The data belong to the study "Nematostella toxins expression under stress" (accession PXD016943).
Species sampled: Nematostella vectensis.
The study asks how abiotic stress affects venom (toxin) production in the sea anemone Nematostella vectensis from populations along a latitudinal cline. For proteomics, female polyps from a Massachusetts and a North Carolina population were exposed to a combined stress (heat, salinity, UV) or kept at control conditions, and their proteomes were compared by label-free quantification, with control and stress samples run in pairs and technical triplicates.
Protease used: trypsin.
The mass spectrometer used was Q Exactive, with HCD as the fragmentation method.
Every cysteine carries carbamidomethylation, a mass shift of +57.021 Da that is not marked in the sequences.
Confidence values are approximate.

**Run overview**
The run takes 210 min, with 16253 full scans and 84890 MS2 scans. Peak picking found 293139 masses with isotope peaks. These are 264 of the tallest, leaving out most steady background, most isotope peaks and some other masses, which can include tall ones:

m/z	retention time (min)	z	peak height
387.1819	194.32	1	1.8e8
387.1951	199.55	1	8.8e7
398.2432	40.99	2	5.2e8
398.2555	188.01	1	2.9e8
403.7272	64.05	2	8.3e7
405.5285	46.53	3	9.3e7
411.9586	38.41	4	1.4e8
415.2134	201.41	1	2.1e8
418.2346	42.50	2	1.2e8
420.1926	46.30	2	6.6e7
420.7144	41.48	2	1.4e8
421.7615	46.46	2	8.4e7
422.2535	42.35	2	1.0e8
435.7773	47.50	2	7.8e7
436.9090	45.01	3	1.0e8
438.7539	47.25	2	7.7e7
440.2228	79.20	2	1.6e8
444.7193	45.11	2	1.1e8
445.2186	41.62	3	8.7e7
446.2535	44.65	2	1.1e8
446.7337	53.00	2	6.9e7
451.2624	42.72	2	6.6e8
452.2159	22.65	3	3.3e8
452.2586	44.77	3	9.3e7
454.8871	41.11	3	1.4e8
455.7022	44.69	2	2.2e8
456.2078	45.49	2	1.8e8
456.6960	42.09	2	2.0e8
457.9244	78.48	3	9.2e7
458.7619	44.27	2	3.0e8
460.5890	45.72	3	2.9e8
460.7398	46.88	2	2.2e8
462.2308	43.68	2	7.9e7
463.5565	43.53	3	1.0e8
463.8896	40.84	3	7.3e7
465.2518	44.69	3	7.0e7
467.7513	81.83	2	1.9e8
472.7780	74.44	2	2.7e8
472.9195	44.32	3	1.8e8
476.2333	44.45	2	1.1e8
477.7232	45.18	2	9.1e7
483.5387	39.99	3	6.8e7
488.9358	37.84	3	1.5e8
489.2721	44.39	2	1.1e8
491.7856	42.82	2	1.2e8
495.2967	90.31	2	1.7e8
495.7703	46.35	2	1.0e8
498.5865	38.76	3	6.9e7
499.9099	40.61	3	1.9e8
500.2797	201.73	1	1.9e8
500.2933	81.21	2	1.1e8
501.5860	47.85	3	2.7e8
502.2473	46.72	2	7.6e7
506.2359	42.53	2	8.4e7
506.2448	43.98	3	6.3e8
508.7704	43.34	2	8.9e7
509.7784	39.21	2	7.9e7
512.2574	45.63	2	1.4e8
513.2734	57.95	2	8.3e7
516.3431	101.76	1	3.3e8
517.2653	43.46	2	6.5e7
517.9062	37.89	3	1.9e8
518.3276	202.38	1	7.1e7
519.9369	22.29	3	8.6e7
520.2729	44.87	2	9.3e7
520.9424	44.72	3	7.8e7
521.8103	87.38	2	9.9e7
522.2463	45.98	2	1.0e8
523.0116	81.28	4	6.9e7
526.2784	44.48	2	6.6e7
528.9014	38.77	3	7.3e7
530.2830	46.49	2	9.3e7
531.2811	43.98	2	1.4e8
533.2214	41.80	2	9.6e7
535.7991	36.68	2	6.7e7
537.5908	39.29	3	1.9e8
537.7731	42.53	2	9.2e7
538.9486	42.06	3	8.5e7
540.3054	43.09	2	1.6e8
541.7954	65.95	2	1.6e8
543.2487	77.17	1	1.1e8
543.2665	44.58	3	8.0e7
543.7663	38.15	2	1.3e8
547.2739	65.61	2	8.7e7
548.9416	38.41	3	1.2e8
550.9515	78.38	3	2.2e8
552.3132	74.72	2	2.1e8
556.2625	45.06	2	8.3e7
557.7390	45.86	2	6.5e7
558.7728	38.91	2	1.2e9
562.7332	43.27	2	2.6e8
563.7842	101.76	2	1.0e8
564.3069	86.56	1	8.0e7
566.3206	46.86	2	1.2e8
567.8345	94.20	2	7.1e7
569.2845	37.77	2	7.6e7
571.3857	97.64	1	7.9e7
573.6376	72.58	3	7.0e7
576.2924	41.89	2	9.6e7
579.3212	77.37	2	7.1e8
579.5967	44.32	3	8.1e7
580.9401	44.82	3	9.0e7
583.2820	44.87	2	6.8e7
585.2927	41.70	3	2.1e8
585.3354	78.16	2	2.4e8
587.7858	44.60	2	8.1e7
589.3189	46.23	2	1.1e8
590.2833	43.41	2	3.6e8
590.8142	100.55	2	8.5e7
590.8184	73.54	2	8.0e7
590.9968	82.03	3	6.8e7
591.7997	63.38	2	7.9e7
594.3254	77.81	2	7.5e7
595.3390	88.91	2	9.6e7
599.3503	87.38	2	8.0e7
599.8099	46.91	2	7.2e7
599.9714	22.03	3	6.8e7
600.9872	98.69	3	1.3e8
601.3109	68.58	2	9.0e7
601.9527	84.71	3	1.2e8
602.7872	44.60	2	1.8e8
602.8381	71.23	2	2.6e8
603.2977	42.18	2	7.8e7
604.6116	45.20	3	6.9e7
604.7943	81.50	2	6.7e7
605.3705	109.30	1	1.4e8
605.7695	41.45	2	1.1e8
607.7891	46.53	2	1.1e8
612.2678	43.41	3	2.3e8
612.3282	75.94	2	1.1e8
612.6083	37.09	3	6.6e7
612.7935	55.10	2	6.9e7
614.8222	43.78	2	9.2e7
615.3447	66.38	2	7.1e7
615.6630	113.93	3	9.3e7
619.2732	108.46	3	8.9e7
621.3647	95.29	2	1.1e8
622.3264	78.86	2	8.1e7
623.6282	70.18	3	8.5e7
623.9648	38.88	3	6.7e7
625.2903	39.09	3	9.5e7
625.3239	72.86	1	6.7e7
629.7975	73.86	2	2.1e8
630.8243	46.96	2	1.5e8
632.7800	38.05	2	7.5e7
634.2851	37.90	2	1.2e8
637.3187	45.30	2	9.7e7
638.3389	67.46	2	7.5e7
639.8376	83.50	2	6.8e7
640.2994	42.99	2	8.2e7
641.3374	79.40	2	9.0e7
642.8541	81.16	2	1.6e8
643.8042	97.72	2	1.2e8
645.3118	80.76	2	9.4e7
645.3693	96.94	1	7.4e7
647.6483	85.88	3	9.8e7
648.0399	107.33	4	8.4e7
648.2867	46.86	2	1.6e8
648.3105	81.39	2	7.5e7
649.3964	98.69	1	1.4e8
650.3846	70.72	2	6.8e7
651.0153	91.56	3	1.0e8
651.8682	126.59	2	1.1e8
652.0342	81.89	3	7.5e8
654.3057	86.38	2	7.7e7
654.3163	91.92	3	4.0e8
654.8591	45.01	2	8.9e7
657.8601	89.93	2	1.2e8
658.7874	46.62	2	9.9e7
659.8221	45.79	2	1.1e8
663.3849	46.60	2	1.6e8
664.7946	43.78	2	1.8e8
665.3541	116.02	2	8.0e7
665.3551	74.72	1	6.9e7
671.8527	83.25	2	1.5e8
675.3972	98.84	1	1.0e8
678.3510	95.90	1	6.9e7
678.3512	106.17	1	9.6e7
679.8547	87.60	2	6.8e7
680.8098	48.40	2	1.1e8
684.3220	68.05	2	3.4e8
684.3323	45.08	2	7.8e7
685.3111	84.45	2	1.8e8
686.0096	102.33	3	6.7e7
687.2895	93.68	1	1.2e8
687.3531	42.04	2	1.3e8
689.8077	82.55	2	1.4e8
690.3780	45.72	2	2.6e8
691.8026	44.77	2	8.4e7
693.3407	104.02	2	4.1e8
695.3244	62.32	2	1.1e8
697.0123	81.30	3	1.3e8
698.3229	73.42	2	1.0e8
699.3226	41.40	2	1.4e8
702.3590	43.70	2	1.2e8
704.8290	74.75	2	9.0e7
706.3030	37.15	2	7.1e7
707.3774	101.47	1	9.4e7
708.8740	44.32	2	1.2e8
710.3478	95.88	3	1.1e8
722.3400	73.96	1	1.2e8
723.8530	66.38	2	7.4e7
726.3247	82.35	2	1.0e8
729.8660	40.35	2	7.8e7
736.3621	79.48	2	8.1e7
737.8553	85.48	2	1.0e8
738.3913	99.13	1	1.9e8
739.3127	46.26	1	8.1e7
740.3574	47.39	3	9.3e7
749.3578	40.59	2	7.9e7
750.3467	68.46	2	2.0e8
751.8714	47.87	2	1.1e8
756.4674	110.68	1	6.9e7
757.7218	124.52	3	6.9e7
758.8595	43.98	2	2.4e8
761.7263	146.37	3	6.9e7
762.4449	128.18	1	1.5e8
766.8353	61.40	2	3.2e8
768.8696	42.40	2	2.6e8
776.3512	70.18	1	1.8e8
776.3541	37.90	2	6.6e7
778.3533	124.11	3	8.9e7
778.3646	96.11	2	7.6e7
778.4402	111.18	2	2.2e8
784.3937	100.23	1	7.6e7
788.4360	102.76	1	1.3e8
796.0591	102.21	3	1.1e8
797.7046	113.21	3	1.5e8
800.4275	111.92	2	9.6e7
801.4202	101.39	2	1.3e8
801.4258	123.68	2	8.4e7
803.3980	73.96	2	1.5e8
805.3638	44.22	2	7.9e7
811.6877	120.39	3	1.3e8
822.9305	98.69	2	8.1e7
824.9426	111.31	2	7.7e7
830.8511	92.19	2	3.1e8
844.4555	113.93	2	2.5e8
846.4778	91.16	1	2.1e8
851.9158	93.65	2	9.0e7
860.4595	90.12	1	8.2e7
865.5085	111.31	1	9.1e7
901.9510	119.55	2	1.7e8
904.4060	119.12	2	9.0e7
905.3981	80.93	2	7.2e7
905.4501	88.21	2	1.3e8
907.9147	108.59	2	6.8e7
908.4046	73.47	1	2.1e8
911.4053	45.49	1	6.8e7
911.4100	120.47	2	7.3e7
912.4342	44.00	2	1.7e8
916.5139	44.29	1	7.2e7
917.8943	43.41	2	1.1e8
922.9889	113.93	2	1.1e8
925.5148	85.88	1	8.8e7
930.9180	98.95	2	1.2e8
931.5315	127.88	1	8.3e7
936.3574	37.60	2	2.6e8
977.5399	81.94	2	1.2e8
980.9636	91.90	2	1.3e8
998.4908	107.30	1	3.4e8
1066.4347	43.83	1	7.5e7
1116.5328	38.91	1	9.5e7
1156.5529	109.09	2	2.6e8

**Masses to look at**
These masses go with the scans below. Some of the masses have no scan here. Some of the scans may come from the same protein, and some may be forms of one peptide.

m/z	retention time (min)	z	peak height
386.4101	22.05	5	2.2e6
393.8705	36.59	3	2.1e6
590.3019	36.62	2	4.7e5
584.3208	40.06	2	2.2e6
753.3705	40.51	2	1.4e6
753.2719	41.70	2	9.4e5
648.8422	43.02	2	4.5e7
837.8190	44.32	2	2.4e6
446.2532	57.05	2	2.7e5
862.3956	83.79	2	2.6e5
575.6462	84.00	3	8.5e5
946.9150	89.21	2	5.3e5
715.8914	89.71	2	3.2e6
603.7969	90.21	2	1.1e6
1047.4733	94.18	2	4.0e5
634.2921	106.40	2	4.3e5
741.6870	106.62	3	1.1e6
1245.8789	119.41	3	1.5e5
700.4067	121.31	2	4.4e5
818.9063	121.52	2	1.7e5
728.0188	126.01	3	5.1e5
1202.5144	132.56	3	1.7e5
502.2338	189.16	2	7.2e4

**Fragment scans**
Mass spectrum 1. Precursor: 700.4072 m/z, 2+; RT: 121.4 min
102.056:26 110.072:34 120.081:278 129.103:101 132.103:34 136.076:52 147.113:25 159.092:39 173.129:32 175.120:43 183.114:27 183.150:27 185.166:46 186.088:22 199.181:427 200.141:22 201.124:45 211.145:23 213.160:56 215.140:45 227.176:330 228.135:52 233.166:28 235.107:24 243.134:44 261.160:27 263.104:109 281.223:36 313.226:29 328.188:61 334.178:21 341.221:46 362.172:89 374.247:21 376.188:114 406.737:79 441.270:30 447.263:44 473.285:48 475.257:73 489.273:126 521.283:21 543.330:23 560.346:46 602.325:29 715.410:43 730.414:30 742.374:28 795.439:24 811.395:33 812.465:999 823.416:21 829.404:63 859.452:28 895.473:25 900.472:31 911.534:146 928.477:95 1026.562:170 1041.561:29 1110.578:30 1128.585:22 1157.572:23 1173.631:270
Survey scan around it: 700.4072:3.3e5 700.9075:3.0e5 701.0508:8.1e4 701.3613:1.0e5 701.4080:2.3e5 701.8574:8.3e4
Candidate: no peptide assigned

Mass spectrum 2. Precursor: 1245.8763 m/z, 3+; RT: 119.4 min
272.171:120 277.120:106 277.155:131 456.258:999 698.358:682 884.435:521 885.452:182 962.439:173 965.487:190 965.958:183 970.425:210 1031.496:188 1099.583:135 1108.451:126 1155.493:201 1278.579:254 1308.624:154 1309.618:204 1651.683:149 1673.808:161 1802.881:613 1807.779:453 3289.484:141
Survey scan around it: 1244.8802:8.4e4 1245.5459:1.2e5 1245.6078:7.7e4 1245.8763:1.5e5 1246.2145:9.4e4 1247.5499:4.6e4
Candidate: KLTCGECIQTSPECGWCEDLNYFWGGQPSPR selected as M+3, probability 0.70; KLTCGECIQTSPECGWCEDLN(+0.98)YFWGGQPSPR selected as M+2, probability 0.15
Deamidation and a 13C precursor both add about 1 Da.
Fragments explained for the first candidate:
y2	272.171
y4	456.258
y7	698.358
y8	884.435
y9	1031.496
y11	1308.624
b8	962.439
b11	1278.579
y15-18	1807.779
y11+i	1309.618

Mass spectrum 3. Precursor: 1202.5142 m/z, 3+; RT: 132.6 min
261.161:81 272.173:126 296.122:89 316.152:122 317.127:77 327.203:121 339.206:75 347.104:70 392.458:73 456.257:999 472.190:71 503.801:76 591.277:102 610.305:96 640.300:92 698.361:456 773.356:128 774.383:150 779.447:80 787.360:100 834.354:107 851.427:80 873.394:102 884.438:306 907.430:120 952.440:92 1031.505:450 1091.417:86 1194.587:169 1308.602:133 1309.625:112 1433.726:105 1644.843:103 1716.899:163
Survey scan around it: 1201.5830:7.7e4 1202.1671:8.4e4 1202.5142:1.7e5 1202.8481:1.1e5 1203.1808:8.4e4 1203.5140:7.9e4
Candidate: LTCGECIQTSPECGWCEDLNYFWGGQPSPR selected as M+1, probability 0.85
Peaks accounted for:
y2	272.173
y4	456.257
y7	698.361
y8	884.438
y9	1031.505
y10	1194.587
y11	1308.602
b7	834.354
internal CGE	347.104

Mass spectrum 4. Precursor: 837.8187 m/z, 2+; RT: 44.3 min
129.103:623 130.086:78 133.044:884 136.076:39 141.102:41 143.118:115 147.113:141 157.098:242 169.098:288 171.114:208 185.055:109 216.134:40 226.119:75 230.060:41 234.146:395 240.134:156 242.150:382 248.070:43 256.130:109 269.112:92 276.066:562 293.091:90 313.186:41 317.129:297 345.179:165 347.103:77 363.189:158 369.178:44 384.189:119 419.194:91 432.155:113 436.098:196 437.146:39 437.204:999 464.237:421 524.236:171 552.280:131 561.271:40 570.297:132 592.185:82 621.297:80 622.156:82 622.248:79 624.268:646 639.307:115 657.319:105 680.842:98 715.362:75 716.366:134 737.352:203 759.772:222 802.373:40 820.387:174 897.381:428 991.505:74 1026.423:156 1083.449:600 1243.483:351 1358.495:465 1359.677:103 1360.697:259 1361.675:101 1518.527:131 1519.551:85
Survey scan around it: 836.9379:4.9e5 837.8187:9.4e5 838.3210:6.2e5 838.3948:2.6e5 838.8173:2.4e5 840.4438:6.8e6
Candidate: GVCDCGECICTESK, probability 0.99
Peaks accounted for:
y1	147.113
y2	234.146
y3	363.189
y4	464.237
y5	624.268
y6	737.352
y7	897.381
y8	1026.423
y9	1083.449
y10	1243.483
y10^2	622.248
y11	1358.495
y12	1518.527
y12^2	759.772
b2	157.098
b3	317.129
b4	432.155
b5	592.185
y1-17	130.086
y2-18	216.134
y3-18	345.179
a2	129.103
internal CD-28	248.070
internal CD	276.066
internal CGE	347.103
internal CDC	436.098
imm(C(cam))	133.044

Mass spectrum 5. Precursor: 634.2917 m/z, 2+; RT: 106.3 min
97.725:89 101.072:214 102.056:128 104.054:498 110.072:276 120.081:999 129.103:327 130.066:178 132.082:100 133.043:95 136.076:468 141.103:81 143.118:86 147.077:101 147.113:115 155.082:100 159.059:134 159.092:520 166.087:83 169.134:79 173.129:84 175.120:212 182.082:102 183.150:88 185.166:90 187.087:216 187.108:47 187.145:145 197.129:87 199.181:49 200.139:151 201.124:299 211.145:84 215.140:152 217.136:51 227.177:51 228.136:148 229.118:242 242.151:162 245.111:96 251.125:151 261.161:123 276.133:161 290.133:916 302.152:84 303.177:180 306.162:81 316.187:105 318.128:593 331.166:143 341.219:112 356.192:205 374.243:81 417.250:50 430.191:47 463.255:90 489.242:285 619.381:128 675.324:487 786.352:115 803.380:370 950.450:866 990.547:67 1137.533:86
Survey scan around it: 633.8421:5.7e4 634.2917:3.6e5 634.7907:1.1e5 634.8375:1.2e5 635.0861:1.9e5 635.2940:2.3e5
Candidate: MWFQWGEQR, probability 0.99
Peaks accounted for:
y1	175.120
y2	303.177
y4	489.242
y5	675.324
y6	803.380
y7	950.450
b2	318.128
y6-17	786.352
a2	290.133
internal FQ	276.133
imm(Q)	101.072
imm(E)	102.056
imm(M)	104.054
imm(F)	120.081
imm(W)	159.092

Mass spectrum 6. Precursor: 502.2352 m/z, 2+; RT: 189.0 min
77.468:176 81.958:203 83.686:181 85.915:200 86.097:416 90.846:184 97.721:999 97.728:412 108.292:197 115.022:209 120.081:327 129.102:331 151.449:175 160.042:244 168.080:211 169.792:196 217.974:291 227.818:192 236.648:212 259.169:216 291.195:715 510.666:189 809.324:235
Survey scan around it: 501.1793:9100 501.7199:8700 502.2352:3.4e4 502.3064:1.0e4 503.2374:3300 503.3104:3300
Candidate: no peptide assigned

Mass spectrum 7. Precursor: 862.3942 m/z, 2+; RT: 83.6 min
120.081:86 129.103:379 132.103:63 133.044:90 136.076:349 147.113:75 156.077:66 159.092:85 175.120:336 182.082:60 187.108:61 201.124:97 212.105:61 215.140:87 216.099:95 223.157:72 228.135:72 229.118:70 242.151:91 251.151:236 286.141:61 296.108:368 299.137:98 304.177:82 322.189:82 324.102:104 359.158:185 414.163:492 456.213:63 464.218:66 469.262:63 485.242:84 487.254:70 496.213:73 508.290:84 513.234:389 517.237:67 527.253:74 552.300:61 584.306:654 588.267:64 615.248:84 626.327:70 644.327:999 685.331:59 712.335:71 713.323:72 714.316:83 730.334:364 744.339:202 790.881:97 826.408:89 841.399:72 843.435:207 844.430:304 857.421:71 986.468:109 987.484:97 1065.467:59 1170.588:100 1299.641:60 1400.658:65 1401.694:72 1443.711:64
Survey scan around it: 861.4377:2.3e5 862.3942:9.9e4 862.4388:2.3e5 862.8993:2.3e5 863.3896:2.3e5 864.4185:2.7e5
Candidate: CYTEAIELCPPENK, probability 0.99
Peaks accounted for:
y1	147.113
y4	487.254
y5	584.306
y6	744.339
y7	857.421
y8	986.468
y10	1170.588
y11	1299.641
b2	324.102
y1-18	129.103
a1	133.044
a2	296.108
imm(Y)	136.076

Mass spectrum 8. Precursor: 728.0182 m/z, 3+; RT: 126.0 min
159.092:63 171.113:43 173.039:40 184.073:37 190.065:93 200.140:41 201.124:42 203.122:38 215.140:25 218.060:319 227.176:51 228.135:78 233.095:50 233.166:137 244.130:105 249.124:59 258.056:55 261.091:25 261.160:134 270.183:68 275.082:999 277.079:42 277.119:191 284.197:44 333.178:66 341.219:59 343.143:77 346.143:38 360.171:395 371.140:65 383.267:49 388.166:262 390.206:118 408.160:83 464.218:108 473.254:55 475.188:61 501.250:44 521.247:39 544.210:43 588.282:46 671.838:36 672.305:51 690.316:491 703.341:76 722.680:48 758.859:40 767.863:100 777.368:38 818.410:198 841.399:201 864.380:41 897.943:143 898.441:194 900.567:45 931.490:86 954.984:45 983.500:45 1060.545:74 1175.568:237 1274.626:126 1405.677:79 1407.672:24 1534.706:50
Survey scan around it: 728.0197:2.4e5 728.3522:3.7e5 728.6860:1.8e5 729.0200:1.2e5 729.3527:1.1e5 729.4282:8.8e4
Candidate: CGGILFEMVDEIKPEMGEK, probability 0.99
Peaks accounted for:
y3	333.178
y4	464.218
y6	690.316
y7	818.410
y8	931.490
y9	1060.545
y10	1175.568
y10^2	588.282
y11	1274.626
y12	1405.677
y12^2	703.341
y13	1534.706
y13^2	767.863
y14^2	841.399
y15^2	897.943
b2	218.060
b3	275.082
b4	388.166
b5	501.250
b7	777.368
y6-18	672.305
y13-18^2	758.859
a2	190.065
a4	360.171
a5	473.254
internal GI	171.113
internal IL	227.176
internal GGI	228.135
internal EM-28	233.095
internal LF-28	233.166
internal FE-28	249.124
internal EM	261.091
internal LF	261.160
internal FE	277.119
internal GIL	284.197
internal GGIL	341.219
internal MVD	346.143
internal LFE	390.206
internal FEM	408.160
internal EMVD	475.188
internal LFEM	521.247
internal PEMGE	544.210
y15^2+i	898.441

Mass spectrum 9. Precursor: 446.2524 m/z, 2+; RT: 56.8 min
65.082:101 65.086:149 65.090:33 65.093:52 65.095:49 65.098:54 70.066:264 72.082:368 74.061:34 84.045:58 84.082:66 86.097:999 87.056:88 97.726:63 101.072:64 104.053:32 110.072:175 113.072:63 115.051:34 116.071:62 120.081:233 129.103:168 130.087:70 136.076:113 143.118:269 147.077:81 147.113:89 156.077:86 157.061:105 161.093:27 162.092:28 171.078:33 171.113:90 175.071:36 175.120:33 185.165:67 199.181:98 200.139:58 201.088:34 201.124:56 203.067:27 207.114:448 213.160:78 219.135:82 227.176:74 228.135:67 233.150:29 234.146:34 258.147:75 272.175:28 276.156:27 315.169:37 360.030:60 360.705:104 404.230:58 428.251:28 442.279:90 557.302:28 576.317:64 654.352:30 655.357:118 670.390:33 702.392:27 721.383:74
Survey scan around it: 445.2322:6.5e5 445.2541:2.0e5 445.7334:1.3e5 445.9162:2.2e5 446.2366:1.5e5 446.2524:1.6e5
Candidate: AVNLAFEK, probability 0.80
Peaks accounted for:
y1	147.113
y2	276.156
y6	721.383
b2	171.113
y1-18	129.103
y1-17	130.087
y2-18	258.147
a2	143.118
imm(V)	72.082
imm(E-18)	84.045
imm(K-17)	84.082
imm(L/I)	86.097
imm(N)	87.056
imm(F)	120.081

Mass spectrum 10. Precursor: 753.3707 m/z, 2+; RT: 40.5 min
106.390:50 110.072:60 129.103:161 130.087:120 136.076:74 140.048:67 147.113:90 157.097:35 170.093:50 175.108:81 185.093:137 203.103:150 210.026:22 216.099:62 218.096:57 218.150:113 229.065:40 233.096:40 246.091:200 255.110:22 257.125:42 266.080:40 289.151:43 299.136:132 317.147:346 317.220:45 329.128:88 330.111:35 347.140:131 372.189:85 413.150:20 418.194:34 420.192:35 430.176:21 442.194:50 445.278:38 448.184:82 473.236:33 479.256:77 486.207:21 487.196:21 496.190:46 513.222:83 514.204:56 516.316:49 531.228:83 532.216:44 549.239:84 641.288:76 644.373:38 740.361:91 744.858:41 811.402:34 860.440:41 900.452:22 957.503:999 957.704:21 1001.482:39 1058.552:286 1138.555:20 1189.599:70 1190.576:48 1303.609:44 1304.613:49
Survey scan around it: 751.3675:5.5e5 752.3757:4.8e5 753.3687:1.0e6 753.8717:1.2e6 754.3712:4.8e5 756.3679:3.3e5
Candidate: TTNMTPSEQAQVAK, probability 0.99
Peaks accounted for:
y1	147.113
y2	218.150
y3	317.220
y4	445.278
y5	516.316
y6	644.373
y8	860.440
y9	957.503
y9^2	479.256
y10	1058.552
y11	1189.599
b2	203.103
b3	317.147
b4	448.184
b5	549.239
y1-18	129.103
y1-17	130.087
b2-18	185.093
b3-18	299.136
b4-18	430.176
b5-18	531.228
a2	175.108
a3	289.151
a4	420.192
prec-17^2	744.858
internal TN	216.099
internal NM-28	218.096
internal MT	233.096
internal NM	246.091
internal TNM-18	329.128
internal TNM	347.140
internal PSEQ	442.194
internal PSEQAQ	641.288

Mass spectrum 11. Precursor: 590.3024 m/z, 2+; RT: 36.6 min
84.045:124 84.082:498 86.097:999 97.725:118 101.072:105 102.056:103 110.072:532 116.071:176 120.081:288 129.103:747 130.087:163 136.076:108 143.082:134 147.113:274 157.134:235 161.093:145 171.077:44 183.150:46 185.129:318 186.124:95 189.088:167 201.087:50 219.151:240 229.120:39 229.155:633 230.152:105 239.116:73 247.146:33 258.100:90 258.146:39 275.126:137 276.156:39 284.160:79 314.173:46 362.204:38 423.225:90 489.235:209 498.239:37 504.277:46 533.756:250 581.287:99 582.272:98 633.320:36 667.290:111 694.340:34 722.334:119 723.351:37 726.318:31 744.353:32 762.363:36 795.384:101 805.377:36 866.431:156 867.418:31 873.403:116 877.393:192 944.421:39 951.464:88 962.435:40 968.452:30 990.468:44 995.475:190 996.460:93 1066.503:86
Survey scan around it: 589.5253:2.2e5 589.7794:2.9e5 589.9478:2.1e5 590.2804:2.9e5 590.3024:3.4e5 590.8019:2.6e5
Candidate: IAEAKEDFEK, probability 0.99
Peaks accounted for:
y1	147.113
y2	276.156
y3	423.225
y5	667.290
y6	795.384
y7	866.431
y8	995.475
y8^2	498.239
y9	1066.503
y9^2	533.756
b2	185.129
b3	314.173
y1-18	129.103
y1-17	130.087
y2-18	258.146
y8-18^2	489.235
a2	157.134
prec-18^2	581.287
imm(E-18)	84.045
imm(K-17)	84.082
imm(L/I)	86.097
imm(E)	102.056
imm(F)	120.081

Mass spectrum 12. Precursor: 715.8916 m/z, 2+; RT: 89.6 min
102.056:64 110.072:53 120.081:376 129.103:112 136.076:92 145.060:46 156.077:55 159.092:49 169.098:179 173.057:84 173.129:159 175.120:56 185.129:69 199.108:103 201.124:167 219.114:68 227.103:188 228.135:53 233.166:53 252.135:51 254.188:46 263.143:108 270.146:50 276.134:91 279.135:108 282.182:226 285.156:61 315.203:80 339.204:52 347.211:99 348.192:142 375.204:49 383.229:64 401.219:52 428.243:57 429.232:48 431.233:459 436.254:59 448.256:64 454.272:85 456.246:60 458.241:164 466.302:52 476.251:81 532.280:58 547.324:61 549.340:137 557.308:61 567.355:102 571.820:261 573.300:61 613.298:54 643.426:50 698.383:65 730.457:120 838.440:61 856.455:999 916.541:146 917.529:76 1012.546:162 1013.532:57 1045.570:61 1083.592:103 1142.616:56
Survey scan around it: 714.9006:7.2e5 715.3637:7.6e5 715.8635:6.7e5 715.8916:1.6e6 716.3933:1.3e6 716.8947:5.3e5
Candidate: SLFAGVPSVGGNTPK, probability 0.90
Peaks accounted for:
y6	573.300
y9	856.455
y11	1012.546
y12	1083.592
b2	201.124
b3	348.192
b5	476.251
y1-18	129.103
y9-18	838.440
b4-18	401.219
b5-18	458.241
b6-18	557.308
a2	173.129
a5	448.256
internal AGV	228.135
internal FAG	276.134
internal FAGV	375.204
internal VPSV	383.229
imm(F)	120.081

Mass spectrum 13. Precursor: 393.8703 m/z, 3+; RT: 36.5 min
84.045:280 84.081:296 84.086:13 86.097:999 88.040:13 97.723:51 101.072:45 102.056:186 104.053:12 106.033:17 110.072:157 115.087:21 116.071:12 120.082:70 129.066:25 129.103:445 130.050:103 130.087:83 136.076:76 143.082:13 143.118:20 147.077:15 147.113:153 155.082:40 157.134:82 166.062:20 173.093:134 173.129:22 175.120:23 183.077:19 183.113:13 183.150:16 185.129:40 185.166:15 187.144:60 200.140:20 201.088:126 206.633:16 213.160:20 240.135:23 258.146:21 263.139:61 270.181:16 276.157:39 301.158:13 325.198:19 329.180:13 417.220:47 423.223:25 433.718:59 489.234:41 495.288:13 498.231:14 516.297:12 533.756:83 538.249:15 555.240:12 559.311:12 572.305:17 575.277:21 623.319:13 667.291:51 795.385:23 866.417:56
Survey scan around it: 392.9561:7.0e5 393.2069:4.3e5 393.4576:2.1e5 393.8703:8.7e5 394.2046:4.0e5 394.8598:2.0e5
Same neutral mass as scan 11, in a different charge state and at about the same time. Recurring here: that scan's y1, y2, y3, y5, y6, y7, y8^2 and y9^2.
Candidate: IAEAKEDFEK, probability 0.99
Peaks accounted for:
y1	147.113
y2	276.157
y3	423.223
y4	538.249
y5	667.291
y6	795.385
y7	866.417
y7^2	433.718
y8^2	498.231
y9^2	533.756
b2	185.129
y1-18	129.103
y1-17	130.087
y2-18	258.146
y8-18^2	489.234
b5-18	495.288
a2	157.134
internal AE-28	173.093
internal AE-18	183.077
internal AK	200.140
internal AE	201.088
internal EAK	329.180
imm(E-18)	84.045
imm(K-17)	84.081
imm(L/I)	86.097
imm(D)	88.040
imm(E)	102.056
imm(F)	120.082

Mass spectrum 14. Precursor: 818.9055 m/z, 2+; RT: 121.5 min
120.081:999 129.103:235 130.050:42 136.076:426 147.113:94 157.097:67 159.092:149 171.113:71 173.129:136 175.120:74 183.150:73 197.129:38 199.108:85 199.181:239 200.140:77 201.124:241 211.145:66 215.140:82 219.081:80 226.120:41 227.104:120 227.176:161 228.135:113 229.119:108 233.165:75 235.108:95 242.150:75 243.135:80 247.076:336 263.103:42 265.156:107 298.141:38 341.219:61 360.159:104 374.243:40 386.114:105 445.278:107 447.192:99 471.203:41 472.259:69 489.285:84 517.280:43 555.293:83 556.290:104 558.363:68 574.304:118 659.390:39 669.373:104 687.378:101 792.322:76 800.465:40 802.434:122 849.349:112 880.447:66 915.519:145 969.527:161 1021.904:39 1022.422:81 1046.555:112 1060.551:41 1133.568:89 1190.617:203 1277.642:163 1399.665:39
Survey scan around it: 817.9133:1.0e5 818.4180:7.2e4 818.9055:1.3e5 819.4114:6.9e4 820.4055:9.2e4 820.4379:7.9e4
Candidate: MDLSGSMLEDIAQVK, probability 0.99
Peaks accounted for:
y1	147.113
y3	374.243
y4	445.278
y5	558.363
y7	802.434
y8	915.519
y9	1046.555
y11	1190.617
y12	1277.642
b2	247.076
b3	360.159
b4	447.192
y1-18	129.103
a2	219.081

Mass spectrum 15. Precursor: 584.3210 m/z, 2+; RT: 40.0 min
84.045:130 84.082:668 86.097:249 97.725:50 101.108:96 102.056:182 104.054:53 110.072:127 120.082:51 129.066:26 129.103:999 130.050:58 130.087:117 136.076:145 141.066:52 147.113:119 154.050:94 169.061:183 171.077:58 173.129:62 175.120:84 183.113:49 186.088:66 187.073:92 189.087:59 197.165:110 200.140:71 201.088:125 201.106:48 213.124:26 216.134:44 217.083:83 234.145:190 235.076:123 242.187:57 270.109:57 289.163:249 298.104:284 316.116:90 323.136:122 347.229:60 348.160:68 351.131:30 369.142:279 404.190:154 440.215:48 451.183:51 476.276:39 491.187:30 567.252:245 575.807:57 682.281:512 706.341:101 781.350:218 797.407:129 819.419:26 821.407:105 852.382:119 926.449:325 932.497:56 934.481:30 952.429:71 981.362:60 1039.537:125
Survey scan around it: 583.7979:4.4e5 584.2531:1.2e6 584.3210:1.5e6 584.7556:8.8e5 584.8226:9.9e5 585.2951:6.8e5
Candidate: KLYEAESSLK, probability 0.45; KLYEAESLSK, probability 0.10
The peaks leave doubt about the order of one residue pair.
Fragments explained for the first candidate:
y1	147.113
y3	347.229
y8	926.449
y9	1039.537
b2	242.187
b7	821.407
y1-18	129.103
y1-17	130.087
a1	101.108
prec-17^2	575.807
imm(E-18)	84.045
imm(K-17)	84.082
imm(L/I)	86.097
imm(E)	102.056
imm(Y)	136.076

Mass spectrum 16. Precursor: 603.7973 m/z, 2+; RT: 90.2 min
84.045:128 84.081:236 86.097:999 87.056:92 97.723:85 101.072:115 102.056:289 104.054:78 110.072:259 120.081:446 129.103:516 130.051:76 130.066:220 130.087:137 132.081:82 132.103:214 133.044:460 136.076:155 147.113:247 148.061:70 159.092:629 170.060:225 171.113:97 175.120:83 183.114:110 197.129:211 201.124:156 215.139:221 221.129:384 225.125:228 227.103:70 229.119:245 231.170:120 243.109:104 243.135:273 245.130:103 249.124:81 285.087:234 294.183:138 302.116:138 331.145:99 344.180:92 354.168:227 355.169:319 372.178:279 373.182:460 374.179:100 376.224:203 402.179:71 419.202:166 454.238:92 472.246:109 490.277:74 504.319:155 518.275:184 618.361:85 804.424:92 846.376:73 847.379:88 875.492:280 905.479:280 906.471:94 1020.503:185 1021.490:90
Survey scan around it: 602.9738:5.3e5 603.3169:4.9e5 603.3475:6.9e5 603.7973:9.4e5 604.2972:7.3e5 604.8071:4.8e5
Candidate: WDTGENPIFK, probability 0.99
Peaks accounted for:
y1	147.113
y2	294.183
y4	504.319
y5	618.361
y7	804.424
y8	905.479
y9	1020.503
b2	302.116
y1-18	129.103
y1-17	130.087
imm(E-18)	84.045
imm(K-17)	84.081
imm(L/I)	86.097
imm(N)	87.056
imm(E)	102.056
imm(F)	120.081
imm(W)	159.092

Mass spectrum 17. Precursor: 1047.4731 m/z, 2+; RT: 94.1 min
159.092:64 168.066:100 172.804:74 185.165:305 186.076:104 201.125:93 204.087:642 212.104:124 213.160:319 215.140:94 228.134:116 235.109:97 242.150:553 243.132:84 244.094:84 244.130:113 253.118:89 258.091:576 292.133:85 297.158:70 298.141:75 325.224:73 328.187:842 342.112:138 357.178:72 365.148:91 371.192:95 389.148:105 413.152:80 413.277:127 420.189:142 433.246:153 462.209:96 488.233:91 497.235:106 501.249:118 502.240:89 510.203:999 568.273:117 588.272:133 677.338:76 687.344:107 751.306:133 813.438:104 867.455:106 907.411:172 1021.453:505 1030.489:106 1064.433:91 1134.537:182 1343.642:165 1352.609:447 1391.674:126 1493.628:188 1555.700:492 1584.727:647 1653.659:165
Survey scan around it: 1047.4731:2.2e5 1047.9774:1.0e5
Candidate: VIDLCDDEINRGPSPCYA, probability 0.99
Peaks accounted for:
y2	253.118
y3	413.152
y4	510.203
y7	751.306
y8	907.411
y9	1021.453
y10	1134.537
y13	1493.628
y14	1653.659
b2	213.160
b3	328.187
b11	1343.642
b14	1584.727
y2-18	235.109
a2	185.165
internal EI-28	215.140
internal IN	228.134
internal EI	243.132
internal PC	258.091
internal EIN	357.178
internal DLC	389.148

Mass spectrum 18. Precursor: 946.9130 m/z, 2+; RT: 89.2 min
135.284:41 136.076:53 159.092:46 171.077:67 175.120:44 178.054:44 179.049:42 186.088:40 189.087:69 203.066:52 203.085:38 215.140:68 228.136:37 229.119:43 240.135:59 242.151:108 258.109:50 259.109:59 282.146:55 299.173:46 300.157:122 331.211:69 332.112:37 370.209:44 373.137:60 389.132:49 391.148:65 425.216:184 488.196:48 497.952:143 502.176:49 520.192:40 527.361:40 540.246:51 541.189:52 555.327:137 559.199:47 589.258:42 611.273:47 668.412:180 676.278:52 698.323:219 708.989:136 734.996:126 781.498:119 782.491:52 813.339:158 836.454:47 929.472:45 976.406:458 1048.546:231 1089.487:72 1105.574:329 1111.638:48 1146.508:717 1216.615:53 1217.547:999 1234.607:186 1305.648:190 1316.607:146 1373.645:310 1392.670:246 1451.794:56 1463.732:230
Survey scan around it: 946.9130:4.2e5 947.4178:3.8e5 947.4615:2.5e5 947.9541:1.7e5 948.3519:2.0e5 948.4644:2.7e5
Candidate: STSDEGVAGLYDSADSYR, probability 0.90
Peaks accounted for:
y1	175.120
y3	425.216
y4	540.246
y5	611.273
y7	813.339
y8	976.406
y9	1089.487
y10	1146.508
y11	1217.547
y12	1316.607
y13	1373.645
b2	189.087
b4	391.148
b5	520.192
b7	676.278
b2-18	171.077
b3-18	258.109
b4-18	373.137
b5-18	502.176
b6-18	559.199
internal SD	203.066
internal GVA	228.136
internal AGL	242.151
internal SDE	332.112
internal SDEG	389.132
imm(Y)	136.076

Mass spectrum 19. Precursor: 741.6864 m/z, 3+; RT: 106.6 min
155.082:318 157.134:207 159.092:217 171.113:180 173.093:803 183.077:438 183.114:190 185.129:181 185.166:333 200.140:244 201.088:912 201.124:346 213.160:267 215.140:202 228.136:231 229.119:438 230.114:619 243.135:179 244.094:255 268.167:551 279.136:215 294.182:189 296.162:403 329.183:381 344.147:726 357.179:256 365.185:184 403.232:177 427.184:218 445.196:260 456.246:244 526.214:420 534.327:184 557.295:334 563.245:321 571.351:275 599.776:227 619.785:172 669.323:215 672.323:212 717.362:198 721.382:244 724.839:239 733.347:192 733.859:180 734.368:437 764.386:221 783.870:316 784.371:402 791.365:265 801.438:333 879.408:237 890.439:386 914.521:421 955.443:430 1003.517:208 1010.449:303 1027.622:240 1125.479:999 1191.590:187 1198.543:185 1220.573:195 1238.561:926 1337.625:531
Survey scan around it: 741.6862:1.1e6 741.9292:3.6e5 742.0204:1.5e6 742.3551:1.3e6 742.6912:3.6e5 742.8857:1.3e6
Candidate: EAIDDLTQVIDMDDDKASTK, probability 0.99
Peaks accounted for:
y5	534.327
y7	764.386
y8	879.408
y9	1010.449
y10	1125.479
y10^2	563.245
y11	1238.561
y11^2	619.785
y12	1337.625
y12^2	669.323
y13^2	733.347
y14^2	783.870
y17^2	955.443
b2	201.088
y13-17^2	724.839
b2-18	183.077
b3-18	296.162
b5-18	526.214
a2	173.093
internal AI-28	157.134
internal AI	185.129
internal VI-28	185.166
internal KA	200.140
internal ID-28	201.124
internal VI	213.160
internal LT	215.140
internal QV	228.136
internal ID	229.119
internal TQ	230.114
internal TQV	329.183
internal IDD	344.147
internal DDLT	445.196
internal QVID	456.246
y14^2+i	784.371

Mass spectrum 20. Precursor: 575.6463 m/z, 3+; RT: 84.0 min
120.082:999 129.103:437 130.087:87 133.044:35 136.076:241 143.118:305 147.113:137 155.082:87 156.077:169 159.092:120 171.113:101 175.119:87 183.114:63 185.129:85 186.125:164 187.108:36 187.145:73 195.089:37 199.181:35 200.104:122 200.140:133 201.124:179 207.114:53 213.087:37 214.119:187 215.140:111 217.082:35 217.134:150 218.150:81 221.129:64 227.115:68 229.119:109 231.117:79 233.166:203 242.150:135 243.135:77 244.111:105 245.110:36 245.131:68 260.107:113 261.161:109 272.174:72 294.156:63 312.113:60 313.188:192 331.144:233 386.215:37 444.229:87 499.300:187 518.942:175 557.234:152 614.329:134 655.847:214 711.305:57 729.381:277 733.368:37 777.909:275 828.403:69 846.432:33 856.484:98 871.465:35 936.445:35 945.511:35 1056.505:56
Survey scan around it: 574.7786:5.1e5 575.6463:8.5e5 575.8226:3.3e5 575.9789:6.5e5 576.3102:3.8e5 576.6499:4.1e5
Candidate: AVPFARPDSGLDLNPR, probability 0.99
Peaks accounted for:
y1	175.119
y2	272.174
y3	386.215
y4	499.300
y5	614.329
y8	871.465
y12^2	655.847
y13^2	729.381
y14^2	777.909
y14^3	518.942
b2	171.113
a2	143.118
imm(F)	120.082

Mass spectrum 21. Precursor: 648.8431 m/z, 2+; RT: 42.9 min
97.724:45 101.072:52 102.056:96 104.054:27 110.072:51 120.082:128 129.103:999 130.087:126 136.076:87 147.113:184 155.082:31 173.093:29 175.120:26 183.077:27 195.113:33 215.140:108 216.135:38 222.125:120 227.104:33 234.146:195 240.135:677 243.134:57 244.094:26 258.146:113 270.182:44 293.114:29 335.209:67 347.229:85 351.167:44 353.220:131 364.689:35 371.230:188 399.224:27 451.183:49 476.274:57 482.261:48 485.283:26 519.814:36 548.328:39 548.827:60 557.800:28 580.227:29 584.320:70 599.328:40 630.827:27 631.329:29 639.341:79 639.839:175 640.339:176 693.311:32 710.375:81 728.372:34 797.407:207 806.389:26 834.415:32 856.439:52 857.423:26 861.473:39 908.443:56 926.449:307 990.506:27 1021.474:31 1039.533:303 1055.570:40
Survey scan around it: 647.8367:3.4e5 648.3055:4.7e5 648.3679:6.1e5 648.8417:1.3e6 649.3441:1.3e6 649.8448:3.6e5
Candidate: EKLYEAESSLK, probability 0.75; EKLEYAESSLK, probability 0.20
The peaks leave doubt about the order of one residue pair.
Fragments explained for the first candidate:
y1	147.113
y3	347.229
y8	926.449
y9	1039.533
y10^2	584.320
b2	258.146
b3	371.230
y1-18	129.103
y1-17	130.087
y8-18	908.443
b2-18	240.135
b3-18	353.220
a1	102.056
prec-18^2	639.839
internal YE	293.114
imm(Y)	136.076
prec-18^2+i	640.339

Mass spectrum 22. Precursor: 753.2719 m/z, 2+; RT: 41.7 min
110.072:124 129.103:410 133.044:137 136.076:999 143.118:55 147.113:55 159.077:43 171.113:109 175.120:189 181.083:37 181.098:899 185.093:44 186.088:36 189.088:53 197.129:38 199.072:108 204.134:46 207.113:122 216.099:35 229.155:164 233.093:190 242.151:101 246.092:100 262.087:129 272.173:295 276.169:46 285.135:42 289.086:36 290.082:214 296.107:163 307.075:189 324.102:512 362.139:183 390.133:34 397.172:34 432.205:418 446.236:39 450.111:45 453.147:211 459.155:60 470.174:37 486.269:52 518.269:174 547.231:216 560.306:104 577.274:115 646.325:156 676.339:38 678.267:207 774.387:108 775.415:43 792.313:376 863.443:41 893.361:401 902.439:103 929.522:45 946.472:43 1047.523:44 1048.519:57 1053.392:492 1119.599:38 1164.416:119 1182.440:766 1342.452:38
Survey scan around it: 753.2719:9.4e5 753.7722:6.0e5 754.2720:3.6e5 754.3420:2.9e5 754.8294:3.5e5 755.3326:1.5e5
Candidate: YCECTNMDCPR, probability 0.99
Peaks accounted for:
y1	175.120
y2	272.173
y3	432.205
y4	547.231
y5	678.267
y6	792.313
y7	893.361
y8	1053.392
y9	1182.440
y10	1342.452
b2	324.102
b3	453.147
y9-18	1164.416
a2	296.107
internal TN	216.099
internal NM	246.092
internal CT	262.087
internal CE	290.082
internal CEC	450.111
imm(C(cam))	133.044
imm(Y)	136.076

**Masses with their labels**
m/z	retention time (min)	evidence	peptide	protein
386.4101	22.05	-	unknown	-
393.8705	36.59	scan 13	IAEAKEDFEK	Mitochondrial import receptor subunit TOM70 (A7RTM1)
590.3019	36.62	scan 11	IAEAKEDFEK	Mitochondrial import receptor subunit TOM70 (A7RTM1)
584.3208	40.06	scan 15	KLYEAESSLK (only a guess)	Tektin (A7SAK1), if the peptide is right
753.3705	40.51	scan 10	TTNMTPSEQAQVAK	Mitochondrial import receptor subunit TOM70 (A7RTM1)
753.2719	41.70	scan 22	YCECTNMDCPR	Integrin beta (A7RGD5)
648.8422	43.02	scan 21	EKLYEAESSLK (uncertain)	Tektin (A7SAK1), if the peptide is right
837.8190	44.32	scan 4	GVCDCGECICTESK	Integrin beta (A7RGD5)
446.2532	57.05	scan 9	AVNLAFEK (uncertain)	Tektin (A7SAK1), if the peptide is right
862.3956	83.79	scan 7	CYTEAIELCPPENK	Mitochondrial import receptor subunit TOM70 (A7RTM1)
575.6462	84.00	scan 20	AVPFARPDSGLDLNPR	Uncharacterized protein (A7RR81)
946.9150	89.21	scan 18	STSDEGVAGLYDSADSYR	Uncharacterized protein (A7RR81)
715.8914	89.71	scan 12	SLFAGVPSVGGNTPK	Surfeit locus protein 4 homolog (A7RWB5)
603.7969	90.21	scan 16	WDTGENPIFK	Integrin beta (A7RGD5)
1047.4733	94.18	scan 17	VIDLCDDEINRGPSPCYA	Mitochondrial import receptor subunit TOM70 (A7RTM1)
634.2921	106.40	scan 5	MWFQWGEQR	Surfeit locus protein 4 homolog (A7RWB5)
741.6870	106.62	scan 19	EAIDDLTQVIDMDDDKASTK	Mitochondrial import receptor subunit TOM70 (A7RTM1)
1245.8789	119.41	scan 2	KLTCGECIQTSPECGWCEDLNYFWGGQPSPR selected as M+3 (uncertain)	Integrin beta (A7RGD5)
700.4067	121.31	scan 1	unknown	-
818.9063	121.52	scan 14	MDLSGSMLEDIAQVK	Integrin beta (A7RGD5)
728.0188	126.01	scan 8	CGGILFEMVDEIKPEMGEK	Integrin beta (A7RGD5)
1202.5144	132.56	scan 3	LTCGECIQTSPECGWCEDLNYFWGGQPSPR selected as M+1	Integrin beta (A7RGD5)
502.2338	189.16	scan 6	unknown	-

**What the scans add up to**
- Scans 2, 3, 4, 8, 14, 16 and 22: 7 peptides of Integrin beta (NEMVEDRAFT_v1g80868, A7RGD5). These scans cover residues 16-46, 117-131, 504-517, 527-537, 645-663 and 748-757 of its 771 residues.
- Scans 5 and 12: 2 peptides of Surfeit locus protein 4 homolog (NEMVEDRAFT_v1g241141, A7RWB5). These scans cover residues 50-58 and 146-160 of its 275 residues.
- Scans 7, 10, 11, 13, 17 and 19: 5 peptides of Mitochondrial import receptor subunit TOM70 (NEMVEDRAFT_v1g234457, A7RTM1). These scans cover residues 70-83, 101-114, 266-283, 301-320 and 373-382 of its 565 residues.
- Scans 18 and 20: 2 peptides of Uncharacterized protein (NEMVEDRAFT_v1g90669, A7RR81). These scans cover residues 221-238 and 251-266 of its 473 residues.